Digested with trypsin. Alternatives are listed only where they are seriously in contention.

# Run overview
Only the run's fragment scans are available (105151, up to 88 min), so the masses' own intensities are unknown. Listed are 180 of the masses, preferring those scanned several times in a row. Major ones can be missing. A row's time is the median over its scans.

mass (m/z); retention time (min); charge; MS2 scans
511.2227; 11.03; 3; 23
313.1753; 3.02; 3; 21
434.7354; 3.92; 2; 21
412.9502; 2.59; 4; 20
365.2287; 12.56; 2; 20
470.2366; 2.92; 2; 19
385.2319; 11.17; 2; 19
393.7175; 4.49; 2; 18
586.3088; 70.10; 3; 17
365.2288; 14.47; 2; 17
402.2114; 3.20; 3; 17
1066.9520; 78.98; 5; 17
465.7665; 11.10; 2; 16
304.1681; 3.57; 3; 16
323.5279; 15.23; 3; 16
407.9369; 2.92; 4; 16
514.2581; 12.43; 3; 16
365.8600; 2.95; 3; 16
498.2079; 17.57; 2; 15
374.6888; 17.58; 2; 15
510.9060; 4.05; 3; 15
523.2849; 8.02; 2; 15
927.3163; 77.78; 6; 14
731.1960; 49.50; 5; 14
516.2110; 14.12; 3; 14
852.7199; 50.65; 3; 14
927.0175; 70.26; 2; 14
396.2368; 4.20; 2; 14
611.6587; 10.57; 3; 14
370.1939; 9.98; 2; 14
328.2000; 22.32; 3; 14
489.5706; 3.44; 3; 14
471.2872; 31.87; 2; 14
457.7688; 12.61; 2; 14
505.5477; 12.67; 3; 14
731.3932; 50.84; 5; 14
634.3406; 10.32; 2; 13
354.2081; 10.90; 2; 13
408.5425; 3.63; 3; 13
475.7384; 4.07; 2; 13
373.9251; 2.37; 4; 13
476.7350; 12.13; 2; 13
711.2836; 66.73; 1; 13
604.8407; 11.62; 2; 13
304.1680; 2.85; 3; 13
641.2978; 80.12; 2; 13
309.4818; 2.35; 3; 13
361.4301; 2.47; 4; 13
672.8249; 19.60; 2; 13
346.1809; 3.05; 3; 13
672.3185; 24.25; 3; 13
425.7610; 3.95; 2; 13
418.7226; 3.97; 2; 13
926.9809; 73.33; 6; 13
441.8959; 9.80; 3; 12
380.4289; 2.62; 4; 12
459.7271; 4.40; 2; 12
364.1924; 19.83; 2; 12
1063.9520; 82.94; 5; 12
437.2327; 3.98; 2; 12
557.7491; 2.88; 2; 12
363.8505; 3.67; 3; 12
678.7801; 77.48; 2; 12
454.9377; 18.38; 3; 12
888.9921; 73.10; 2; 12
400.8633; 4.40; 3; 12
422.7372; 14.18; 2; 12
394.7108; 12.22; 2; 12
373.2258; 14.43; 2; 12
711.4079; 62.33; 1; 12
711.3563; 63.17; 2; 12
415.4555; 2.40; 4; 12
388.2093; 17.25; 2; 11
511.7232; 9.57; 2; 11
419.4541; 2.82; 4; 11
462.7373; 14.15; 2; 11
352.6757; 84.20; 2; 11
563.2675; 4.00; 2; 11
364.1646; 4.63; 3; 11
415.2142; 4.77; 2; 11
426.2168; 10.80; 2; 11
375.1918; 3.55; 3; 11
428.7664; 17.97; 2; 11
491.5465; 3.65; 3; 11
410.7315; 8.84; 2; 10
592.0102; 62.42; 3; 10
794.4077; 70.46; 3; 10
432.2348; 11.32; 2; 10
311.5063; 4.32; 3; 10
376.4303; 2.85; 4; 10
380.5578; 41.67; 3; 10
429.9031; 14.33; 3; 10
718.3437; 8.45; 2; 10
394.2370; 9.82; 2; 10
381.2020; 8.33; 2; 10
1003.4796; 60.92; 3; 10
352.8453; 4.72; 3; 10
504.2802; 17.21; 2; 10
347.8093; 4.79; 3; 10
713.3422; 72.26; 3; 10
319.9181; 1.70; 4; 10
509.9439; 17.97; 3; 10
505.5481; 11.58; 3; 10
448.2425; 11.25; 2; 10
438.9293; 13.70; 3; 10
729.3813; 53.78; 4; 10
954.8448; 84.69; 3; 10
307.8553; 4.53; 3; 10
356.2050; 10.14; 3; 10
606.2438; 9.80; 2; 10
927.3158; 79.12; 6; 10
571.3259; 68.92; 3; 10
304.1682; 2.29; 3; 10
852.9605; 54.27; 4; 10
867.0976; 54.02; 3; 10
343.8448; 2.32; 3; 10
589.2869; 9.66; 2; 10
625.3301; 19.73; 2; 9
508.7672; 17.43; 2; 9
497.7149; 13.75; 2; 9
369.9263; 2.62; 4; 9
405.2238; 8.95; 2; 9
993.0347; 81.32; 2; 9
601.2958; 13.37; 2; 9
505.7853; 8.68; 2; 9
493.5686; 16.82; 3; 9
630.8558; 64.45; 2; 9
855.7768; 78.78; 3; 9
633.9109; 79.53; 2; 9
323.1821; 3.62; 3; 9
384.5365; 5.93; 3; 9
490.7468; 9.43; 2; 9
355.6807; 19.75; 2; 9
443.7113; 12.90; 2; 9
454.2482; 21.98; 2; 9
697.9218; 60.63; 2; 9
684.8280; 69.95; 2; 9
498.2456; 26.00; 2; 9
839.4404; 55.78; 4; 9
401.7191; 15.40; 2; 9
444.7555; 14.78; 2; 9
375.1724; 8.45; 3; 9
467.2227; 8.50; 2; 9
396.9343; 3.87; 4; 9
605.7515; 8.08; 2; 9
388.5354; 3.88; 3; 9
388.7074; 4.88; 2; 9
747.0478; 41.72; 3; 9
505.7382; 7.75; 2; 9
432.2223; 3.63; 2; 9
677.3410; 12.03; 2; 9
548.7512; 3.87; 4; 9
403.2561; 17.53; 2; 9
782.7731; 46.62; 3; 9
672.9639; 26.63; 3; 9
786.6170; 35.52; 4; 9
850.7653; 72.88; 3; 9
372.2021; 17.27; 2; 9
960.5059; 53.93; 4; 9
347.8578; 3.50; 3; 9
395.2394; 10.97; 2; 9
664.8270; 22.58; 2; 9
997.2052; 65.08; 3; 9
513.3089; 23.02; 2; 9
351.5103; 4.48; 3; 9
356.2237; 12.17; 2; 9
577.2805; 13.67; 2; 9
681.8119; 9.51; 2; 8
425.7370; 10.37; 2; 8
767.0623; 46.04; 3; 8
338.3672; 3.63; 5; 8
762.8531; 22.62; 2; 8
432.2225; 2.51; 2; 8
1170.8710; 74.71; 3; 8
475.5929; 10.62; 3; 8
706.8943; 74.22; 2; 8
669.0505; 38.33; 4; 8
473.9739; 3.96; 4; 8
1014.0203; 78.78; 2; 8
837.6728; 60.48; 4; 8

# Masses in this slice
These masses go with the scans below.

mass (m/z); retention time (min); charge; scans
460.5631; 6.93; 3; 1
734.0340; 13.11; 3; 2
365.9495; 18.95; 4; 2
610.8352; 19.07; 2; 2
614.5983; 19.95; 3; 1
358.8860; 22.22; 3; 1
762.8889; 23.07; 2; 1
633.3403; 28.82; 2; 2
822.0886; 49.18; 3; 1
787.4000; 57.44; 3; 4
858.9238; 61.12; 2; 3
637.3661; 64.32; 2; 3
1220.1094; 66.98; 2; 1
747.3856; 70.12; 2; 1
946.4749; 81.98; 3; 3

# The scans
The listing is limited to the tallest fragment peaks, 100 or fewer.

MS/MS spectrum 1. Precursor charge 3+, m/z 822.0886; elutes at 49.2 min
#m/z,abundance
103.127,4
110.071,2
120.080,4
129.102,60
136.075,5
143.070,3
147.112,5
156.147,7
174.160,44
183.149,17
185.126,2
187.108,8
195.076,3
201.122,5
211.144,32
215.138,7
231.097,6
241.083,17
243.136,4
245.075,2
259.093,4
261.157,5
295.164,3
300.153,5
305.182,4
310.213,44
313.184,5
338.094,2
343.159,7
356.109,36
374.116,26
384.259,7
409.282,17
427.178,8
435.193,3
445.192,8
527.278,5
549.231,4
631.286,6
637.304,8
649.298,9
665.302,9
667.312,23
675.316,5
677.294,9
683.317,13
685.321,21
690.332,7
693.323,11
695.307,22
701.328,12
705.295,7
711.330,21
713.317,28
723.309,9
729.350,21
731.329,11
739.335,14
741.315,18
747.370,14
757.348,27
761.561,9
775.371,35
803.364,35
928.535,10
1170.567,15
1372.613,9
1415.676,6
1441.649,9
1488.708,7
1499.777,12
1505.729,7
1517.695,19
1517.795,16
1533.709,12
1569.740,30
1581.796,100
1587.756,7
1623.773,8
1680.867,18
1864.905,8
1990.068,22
Possible peptides:
1) EEDVPLVVPISNPEHLEM[Oxidation]IGTK selected as M+2: 0.75
2) EEDVPLVVPISNP[Oxidation]EHLEMIGTK selected as M+2: 0.05
Assigned peaks, taking the likeliest candidate: 110.07 (imm H), 129.10 (y1-H2O+), 147.11 (y1+), 201.12 (y4-NH3++), 231.10 (a2+), 241.08 (b2-H2O+), 259.09 (b2+), 305.18 (y3+), 310.21 (int. VPL), 356.11 (b3-H2O+), 374.12 (b3+), 409.28 (int. VPLV), 665.30 (b6-H2O+), 683.32 (b6+), 1170.57 (y10+), 1517.80 (y14-CH4SO+), 1581.80 (y14+), 1680.87 (y15+), 1990.07 (y18+)

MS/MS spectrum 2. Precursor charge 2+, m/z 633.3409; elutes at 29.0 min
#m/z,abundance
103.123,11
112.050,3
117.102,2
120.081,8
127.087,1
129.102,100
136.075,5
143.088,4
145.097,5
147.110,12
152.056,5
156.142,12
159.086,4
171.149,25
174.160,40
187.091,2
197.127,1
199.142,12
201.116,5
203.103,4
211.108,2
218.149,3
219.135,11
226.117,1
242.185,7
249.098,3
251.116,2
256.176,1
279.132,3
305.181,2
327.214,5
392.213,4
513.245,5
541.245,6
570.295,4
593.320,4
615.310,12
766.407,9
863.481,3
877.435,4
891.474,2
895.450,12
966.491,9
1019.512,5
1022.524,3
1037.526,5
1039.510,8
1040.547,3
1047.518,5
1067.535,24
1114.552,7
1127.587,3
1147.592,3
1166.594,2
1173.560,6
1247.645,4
Possible peptides:
1) VVTAEFNLSSAK: 0.99
Assigned peaks: 120.08 (imm F), 129.10 (y1-H2O+), 171.15 (a2+), 199.14 (b2+), 218.15 (y2+), 305.18 (y3+), 392.21 (y4+), 766.41 (y7+), 877.44 (y8-H2O+), 895.45 (y8+), 966.49 (y9+), 1067.54 (y10+), 1166.59 (y11+)

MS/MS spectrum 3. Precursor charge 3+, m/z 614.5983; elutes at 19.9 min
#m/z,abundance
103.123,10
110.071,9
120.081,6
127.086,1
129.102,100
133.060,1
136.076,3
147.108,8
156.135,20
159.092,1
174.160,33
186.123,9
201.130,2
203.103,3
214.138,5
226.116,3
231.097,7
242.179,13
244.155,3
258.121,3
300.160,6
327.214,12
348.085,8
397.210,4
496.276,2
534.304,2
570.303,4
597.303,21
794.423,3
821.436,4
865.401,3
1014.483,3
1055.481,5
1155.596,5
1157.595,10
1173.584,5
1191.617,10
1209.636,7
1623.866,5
Possible peptides: no reliable match

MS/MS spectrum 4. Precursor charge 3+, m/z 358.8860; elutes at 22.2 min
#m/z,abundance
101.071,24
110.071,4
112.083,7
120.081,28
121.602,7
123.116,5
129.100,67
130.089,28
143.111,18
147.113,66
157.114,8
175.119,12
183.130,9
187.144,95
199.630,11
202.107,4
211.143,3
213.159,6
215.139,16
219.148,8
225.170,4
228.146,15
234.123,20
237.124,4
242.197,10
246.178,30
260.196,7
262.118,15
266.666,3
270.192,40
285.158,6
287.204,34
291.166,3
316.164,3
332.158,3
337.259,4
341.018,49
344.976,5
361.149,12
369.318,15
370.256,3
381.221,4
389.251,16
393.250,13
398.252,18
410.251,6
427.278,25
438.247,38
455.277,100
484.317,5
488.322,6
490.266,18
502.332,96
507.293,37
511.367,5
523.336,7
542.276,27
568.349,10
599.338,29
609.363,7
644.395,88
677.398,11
Possible peptides:
1) RLQGLNFVK: 0.99
Assigned peaks: 101.07 (imm Q), 120.08 (imm F), 147.11 (y1+), 199.63 (b3++), 242.20 (a2+), 246.18 (y2+), 270.19 (b2+), 285.16 (int. GLN), 370.26 (a3+), 381.22 (b3-NH3+), 393.25 (y3+), 398.25 (b3+), 427.28 (a4+), 438.25 (b4-NH3+), 455.28 (b4+), 490.27 (y4-NH3+), 507.29 (y4+), 568.35 (b5+), 677.40 (y6+)

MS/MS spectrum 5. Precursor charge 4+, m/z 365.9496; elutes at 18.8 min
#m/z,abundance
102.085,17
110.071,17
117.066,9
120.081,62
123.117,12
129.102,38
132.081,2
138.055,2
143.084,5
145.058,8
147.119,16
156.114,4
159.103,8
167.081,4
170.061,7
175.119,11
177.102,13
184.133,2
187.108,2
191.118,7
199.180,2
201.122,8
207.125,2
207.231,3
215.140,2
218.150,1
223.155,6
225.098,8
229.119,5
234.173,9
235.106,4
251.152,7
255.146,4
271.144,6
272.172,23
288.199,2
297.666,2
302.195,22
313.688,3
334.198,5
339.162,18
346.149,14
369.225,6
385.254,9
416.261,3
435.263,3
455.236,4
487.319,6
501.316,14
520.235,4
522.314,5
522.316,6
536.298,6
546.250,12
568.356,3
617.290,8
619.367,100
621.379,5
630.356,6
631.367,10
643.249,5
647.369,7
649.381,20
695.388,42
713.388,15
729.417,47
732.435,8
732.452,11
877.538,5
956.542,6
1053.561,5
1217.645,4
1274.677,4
Possible peptides:
1) VSGFNSHIPHIPR: 0.99
Assigned peaks: 110.07 (imm H), 120.08 (imm F), 175.12 (y1+), 187.11 (b2+), 207.13 (y5+++), 255.15 (y2-NH3+), 272.17 (y2+), 385.25 (y3+), 435.26 (y7++), 522.31 (y4+), 619.37 (y5+), 732.45 (y6+), 956.54 (y8+), 1053.56 (y9-NH3+), 1217.65 (y10+), 1274.68 (y11+)

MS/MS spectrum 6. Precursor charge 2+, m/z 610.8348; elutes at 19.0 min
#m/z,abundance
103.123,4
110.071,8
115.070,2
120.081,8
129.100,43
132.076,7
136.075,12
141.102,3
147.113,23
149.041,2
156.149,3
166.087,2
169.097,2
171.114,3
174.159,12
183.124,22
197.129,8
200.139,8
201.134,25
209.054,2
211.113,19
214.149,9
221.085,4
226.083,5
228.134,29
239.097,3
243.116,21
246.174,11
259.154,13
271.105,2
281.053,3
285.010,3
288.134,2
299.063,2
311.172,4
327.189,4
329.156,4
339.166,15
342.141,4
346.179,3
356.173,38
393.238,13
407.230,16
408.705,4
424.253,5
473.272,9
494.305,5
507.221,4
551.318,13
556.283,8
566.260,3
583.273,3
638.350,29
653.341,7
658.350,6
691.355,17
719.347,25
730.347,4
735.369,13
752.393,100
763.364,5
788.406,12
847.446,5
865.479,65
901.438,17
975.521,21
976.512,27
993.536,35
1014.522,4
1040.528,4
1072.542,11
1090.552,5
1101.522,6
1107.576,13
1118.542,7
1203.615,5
Possible peptides:
1) LNQINSGTFVK: 0.99
Assigned peaks: 120.08 (imm F), 147.11 (y1+), 200.14 (a2+), 228.13 (b2+), 339.17 (b3-NH3+), 551.32 (y5+), 638.35 (y6+), 735.37 (y7-NH3+), 752.39 (y7+), 865.48 (y8+), 975.52 (y9-H2O+), 976.51 (y9-NH3+), 993.54 (y9+), 1090.55 (y10-NH3+), 1107.58 (y10+)

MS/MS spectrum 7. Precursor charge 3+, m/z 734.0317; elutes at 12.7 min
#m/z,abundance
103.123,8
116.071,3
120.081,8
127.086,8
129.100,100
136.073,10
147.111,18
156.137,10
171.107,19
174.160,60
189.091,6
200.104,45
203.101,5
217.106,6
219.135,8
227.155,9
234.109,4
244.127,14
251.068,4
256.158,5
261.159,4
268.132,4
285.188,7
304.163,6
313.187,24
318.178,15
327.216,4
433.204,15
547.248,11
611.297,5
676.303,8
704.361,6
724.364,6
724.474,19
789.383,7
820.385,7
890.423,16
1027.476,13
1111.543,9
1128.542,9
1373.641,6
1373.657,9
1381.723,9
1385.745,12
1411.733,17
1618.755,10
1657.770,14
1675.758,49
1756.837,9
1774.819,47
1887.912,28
Possible peptides:
1) AQIIVGGSTSGTTHTINEEER: 0.99
Assigned peaks: 200.10 (b2+), 217.11 (y3++), 285.19 (a3+), 304.16 (y2+), 313.19 (b3+), 433.20 (y3+), 789.38 (y6+), 890.42 (y7+), 1027.48 (y8+), 1128.54 (y9+), 1373.64 (y12+), 1411.73 (b15+), 1618.76 (y15+), 1657.77 (y16-H2O+), 1675.76 (y16+), 1756.84 (y17-H2O+), 1774.82 (y17+), 1887.91 (y18+)

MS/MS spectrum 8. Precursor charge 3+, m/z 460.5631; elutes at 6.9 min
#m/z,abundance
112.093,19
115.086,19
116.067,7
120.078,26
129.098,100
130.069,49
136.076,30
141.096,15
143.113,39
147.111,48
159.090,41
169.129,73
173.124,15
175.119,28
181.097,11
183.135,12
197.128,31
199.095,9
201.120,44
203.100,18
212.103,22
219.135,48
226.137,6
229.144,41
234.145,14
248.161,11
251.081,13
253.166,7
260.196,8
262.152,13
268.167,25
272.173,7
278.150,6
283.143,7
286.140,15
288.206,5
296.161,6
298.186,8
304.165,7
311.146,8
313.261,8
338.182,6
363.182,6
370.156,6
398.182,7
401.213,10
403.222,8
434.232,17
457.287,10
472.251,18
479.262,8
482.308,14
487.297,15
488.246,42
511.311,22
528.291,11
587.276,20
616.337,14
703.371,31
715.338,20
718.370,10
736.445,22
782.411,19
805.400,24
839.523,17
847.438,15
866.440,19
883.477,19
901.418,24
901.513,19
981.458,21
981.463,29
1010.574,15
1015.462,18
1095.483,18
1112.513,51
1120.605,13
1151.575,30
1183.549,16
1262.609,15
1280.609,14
Possible peptides:
1) VEGIDYSKPESR: 0.99
Assigned peaks: 136.08 (imm Y), 175.12 (y1+), 201.12 (a2+), 262.15 (y2+), 286.14 (b3+), 488.25 (y4+), 616.34 (y5+), 703.37 (y6+), 866.44 (y7+), 981.46 (y8+), 1151.58 (y10+), 1262.61 (y11-H2O+), 1280.61 (y11+)
Looks chimeric with: PVAPNWQDHSTK, charge 3, m/z 460.56; its peaks: 197.13 (b2+), 248.16 (y2+), 268.17 (b3+), 472.25 (y4+), 479.26 (b5+), 587.28 (y5+), 715.34 (y6+), 901.42 (y7+), 1015.46 (y8+), 1112.51 (y9+), 1183.55 (y10+)

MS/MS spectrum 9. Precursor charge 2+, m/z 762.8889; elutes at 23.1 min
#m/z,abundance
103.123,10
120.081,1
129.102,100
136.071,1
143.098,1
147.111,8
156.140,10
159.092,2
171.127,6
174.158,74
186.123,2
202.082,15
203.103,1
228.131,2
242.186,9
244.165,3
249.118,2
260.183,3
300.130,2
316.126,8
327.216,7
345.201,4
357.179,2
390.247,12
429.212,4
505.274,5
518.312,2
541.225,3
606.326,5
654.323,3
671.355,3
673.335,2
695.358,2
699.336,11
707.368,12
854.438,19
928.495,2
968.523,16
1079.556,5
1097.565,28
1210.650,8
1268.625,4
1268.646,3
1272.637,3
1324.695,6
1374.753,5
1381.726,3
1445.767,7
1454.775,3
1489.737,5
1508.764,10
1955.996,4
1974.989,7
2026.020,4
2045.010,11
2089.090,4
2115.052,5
Possible peptides:
1) NSNIELFTTN[Deamidated]SKR: 0.99
Assigned peaks: 120.08 (imm F), 202.08 (b2+), 316.13 (b3+), 390.25 (y3+), 429.21 (b4+), 505.27 (y4+), 541.23 (b5-NH3+), 606.33 (y5+), 707.37 (y6+), 854.44 (y7+)

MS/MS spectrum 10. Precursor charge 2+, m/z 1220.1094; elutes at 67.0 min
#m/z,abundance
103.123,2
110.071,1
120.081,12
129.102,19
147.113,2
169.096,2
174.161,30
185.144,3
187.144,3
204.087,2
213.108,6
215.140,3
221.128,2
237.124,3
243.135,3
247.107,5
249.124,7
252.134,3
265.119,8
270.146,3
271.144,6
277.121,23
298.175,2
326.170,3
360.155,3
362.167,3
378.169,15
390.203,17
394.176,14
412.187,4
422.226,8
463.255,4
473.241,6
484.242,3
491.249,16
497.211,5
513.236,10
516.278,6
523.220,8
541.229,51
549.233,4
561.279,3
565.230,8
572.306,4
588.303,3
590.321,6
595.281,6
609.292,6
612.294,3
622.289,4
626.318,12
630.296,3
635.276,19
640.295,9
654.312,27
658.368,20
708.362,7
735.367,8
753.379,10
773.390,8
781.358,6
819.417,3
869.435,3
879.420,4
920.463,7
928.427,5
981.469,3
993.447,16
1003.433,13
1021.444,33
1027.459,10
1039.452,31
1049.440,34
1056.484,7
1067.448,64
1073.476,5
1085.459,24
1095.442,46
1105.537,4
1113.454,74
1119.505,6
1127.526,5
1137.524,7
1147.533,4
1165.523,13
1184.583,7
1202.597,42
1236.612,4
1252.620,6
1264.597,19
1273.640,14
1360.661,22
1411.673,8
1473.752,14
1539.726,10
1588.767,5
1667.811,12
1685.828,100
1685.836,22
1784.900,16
Possible peptides:
1) YTFEIVPDISAPNAFDHVFQK selected as M+1: 0.99
Assigned peaks: 110.07 (imm H), 120.08 (imm F), 129.10 (y1-H2O+), 147.11 (y1+), 237.12 (a2+), 247.11 (b2-H2O+), 265.12 (b2+), 326.17 (int. PDI), 360.16 (int. TFE-H2O), 378.17 (int. TFE), 390.20 (int. FEI), 394.18 (b3-H2O+), 412.19 (b3+), 484.24 (int. PDISA), 491.25 (int. TFEI), 513.24 (a4+), 523.22 (b4-H2O+), 541.23 (b4+), 626.32 (a5+), 654.31 (b5+), 658.37 (y5+), 735.37 (b6-H2O+), 753.38 (b6+), 773.39 (y6+), 920.46 (y7+), 1105.54 (y9+), 1184.58 (y10-H2O+), 1202.60 (y10+), 1236.61 (b11+), 1273.64 (y11+), 1360.66 (y12+), 1473.75 (y13+), 1588.77 (y14+), 1667.81 (y15-H2O+), 1685.83 (y15+), 1784.90 (y16+)

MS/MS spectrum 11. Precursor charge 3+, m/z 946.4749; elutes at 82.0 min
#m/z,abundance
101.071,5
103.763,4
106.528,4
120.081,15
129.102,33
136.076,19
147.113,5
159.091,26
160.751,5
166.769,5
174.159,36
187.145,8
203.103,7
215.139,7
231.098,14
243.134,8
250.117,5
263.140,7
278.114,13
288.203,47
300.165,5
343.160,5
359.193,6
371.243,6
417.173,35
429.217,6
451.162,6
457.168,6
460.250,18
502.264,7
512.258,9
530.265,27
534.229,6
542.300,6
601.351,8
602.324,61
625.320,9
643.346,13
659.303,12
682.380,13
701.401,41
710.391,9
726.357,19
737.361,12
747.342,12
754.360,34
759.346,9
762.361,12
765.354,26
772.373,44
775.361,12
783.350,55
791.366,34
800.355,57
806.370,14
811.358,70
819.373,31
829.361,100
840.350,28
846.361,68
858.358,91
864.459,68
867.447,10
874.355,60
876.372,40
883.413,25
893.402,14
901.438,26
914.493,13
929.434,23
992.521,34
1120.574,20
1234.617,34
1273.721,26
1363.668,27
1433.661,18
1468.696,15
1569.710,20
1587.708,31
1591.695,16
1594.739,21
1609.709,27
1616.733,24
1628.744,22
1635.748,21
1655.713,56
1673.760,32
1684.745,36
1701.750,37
Possible peptides:
1) TEWLLEIVNYNVENQQYVAAGDLR: 0.99
Assigned peaks: 101.07 (imm Q), 136.08 (imm Y), 159.09 (imm W), 203.10 (a2+), 231.10 (b2+), 288.20 (y2+), 343.16 (int. NVE), 417.17 (b3+), 460.25 (y4+), 502.26 (a4+), 512.26 (b4-H2O+), 530.27 (b4+), 534.23 (int. NQQY), 542.30 (int. EWLL), 602.32 (y6+), 643.35 (b5+), 701.40 (y7+), 772.37 (b6+), 864.46 (y8+), 867.45 (b7-H2O+), 992.52 (y9+), 1120.57 (y10+), 1234.62 (y11+), 1363.67 (y12+)

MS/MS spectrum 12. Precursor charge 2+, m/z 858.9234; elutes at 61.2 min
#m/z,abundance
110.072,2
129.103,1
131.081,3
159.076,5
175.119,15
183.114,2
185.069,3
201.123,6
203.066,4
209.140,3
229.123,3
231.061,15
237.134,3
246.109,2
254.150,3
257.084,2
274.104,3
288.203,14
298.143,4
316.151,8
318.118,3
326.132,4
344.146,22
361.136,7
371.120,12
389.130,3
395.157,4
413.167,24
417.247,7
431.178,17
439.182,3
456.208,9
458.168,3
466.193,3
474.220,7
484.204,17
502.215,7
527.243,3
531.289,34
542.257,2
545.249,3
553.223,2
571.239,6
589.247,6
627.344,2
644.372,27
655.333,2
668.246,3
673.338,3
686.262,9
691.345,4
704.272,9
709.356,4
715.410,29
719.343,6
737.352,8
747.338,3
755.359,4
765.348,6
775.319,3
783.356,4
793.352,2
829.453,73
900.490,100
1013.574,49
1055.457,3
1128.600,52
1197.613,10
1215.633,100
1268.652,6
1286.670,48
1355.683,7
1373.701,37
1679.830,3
Possible peptides:
1) DDLSASDLANAINEIR: 0.99
Assigned peaks: 131.08 (int. SA-CO), 159.08 (int. SA), 175.12 (y1+), 183.11 (int. LS-H2O), 201.12 (int. LS), 203.07 (a2+), 231.06 (b2+), 246.11 (int. SAS), 274.10 (int. ASD), 288.20 (y2+), 316.15 (a3+), 326.13 (b3-H2O+), 344.15 (b3+), 361.14 (int. SASD), 413.17 (b4-H2O+), 417.25 (y3+), 431.18 (b4+), 474.22 (a5+), 484.20 (b5-H2O+), 502.22 (b5+), 531.29 (y4+), 571.24 (b6-H2O+), 589.25 (b6+), 627.34 (y5-NH3+), 644.37 (y5+), 686.26 (b7-H2O+), 704.27 (b7+), 715.41 (y6+), 829.45 (y7+), 900.49 (y8+), 1013.57 (y9+), 1055.46 (b11-H2O+), 1128.60 (y10+), 1197.61 (y11-H2O+), 1215.63 (y11+), 1268.65 (y12-H2O+), 1286.67 (y12+), 1355.68 (y13-H2O+), 1373.70 (y13+)

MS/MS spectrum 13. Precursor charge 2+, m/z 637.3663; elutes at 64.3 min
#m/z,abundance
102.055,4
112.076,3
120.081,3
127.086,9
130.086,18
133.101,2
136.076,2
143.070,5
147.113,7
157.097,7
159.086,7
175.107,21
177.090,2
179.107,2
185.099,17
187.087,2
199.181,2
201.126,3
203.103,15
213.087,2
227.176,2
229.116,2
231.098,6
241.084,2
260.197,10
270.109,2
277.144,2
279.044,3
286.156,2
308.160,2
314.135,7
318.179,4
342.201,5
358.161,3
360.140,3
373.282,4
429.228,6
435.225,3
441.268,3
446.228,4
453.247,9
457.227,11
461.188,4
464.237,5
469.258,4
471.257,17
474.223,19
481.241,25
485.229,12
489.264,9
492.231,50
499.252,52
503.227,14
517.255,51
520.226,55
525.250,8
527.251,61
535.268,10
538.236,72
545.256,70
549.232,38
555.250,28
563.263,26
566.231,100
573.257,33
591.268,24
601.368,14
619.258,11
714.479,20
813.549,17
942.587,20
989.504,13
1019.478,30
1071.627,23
Possible peptides:
1) TTEEVLDLILK: 0.90
Assigned peaks: 102.06 (imm E), 130.09 (y1-NH3+), 147.11 (y1+), 175.11 (a2+), 203.10 (b2+), 260.20 (y2+), 314.14 (b3-H2O+), 373.28 (y3+), 461.19 (b4+), 714.48 (y6+), 813.55 (y7+), 942.59 (y8+), 1071.63 (y9+)

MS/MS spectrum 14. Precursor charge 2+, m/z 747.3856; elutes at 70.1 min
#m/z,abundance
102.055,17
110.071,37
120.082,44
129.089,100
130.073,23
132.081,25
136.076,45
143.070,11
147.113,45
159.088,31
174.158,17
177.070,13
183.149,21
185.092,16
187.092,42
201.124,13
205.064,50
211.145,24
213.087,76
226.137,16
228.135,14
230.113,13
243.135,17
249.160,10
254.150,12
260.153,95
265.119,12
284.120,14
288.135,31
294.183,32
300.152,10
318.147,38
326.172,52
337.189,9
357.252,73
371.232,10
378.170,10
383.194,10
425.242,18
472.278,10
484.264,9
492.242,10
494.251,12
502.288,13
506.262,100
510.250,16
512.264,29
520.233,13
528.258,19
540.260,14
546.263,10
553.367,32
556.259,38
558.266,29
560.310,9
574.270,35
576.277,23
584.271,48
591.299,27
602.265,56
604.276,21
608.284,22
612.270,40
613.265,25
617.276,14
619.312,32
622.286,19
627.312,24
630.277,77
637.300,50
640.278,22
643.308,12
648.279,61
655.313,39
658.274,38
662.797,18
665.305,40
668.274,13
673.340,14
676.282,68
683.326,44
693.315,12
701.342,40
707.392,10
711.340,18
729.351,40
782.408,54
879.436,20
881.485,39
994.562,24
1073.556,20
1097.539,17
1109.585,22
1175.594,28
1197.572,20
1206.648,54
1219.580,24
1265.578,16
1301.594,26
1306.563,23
Possible peptides:
1) TWPDIVYLPDFK: 0.99
Assigned peaks: 120.08 (imm F), 136.08 (imm Y), 147.11 (y1+), 288.14 (b2+), 294.18 (y2+), 383.19 (y6-NH3++), 506.26 (y4+), 782.41 (y6+), 881.49 (y7+), 994.56 (y8+), 1109.59 (y9+), 1206.65 (y10+)

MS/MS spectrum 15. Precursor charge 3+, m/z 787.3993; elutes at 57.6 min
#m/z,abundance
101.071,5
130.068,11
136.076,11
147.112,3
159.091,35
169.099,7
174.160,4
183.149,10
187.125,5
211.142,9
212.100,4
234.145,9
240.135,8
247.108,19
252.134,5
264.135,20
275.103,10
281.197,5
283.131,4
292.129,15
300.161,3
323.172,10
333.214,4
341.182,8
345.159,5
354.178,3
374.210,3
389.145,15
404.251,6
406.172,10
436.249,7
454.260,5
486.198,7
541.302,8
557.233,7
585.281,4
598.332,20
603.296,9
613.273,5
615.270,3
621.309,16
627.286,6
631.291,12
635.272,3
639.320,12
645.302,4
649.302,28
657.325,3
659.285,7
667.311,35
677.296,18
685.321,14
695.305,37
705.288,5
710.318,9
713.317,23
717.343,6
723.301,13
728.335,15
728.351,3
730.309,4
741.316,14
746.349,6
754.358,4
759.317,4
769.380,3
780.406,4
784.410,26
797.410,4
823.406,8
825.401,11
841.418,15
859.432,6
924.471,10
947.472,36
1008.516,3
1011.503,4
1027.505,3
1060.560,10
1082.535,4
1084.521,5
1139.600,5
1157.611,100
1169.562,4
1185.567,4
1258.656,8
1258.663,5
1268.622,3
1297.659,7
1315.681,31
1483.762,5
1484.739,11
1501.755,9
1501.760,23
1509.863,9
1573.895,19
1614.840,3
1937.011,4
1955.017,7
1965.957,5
Possible peptides:
1) QYNPAATIWGTPLYWGHAVSK: 0.99
Assigned peaks: 101.07 (a1+), 136.08 (imm Y), 147.11 (y1+), 159.09 (imm W), 169.10 (int. PA), 234.15 (y2+), 240.14 (int. PAA), 264.14 (a2+), 275.10 (b2-NH3+), 292.13 (b2+), 333.21 (y3+), 341.18 (int. PAAT), 345.16 (int. WGT), 354.18 (int. NPAA), 374.21 (int. PLY), 389.15 (b3-NH3+), 404.25 (y4+), 406.17 (b3+), 486.20 (b4-NH3+), 557.23 (b5-NH3+), 598.33 (y6+), 627.29 (b6-H2O+), 645.30 (b6+), 728.34 (b7-H2O+), 746.35 (b7+), 784.41 (y7+), 841.42 (b8-H2O+), 859.43 (b8+), 947.47 (y8+), 1027.51 (b9-H2O+), 1060.56 (y9+), 1084.52 (b10-H2O+), 1139.60 (y10-H2O+), 1157.61 (y10+), 1185.57 (b11-H2O+), 1258.66 (y11+), 1297.66 (y12-H2O+), 1315.68 (y12+), 1483.76 (y13-H2O+), 1484.74 (y13-NH3+), 1501.76 (y13+), 1614.84 (y14+), 1937.01 (y18-H2O+), 1955.02 (y18+)

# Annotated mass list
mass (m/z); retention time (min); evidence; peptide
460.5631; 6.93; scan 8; VEGIDYSKPESR
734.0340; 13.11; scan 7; AQIIVGGSTSGTTHTINEEER
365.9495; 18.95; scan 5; VSGFNSHIPHIPR
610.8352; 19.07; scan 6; LNQINSGTFVK
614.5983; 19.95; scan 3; unassigned
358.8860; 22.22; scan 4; RLQGLNFVK
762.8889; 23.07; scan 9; NSNIELFTTN[Deamidated]SKR
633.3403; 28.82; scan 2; VVTAEFNLSSAK
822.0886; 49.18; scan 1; EEDVPLVVPISNPEHLEM[Oxidation]IGTK selected as M+2 (site uncertain)
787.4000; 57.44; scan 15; QYNPAATIWGTPLYWGHAVSK
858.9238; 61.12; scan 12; DDLSASDLANAINEIR
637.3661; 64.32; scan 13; TTEEVLDLILK
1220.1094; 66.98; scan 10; YTFEIVPDISAPNAFDHVFQK selected as M+1
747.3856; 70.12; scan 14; TWPDIVYLPDFK
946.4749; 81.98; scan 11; TEWLLEIVNYNVENQQYVAAGDLR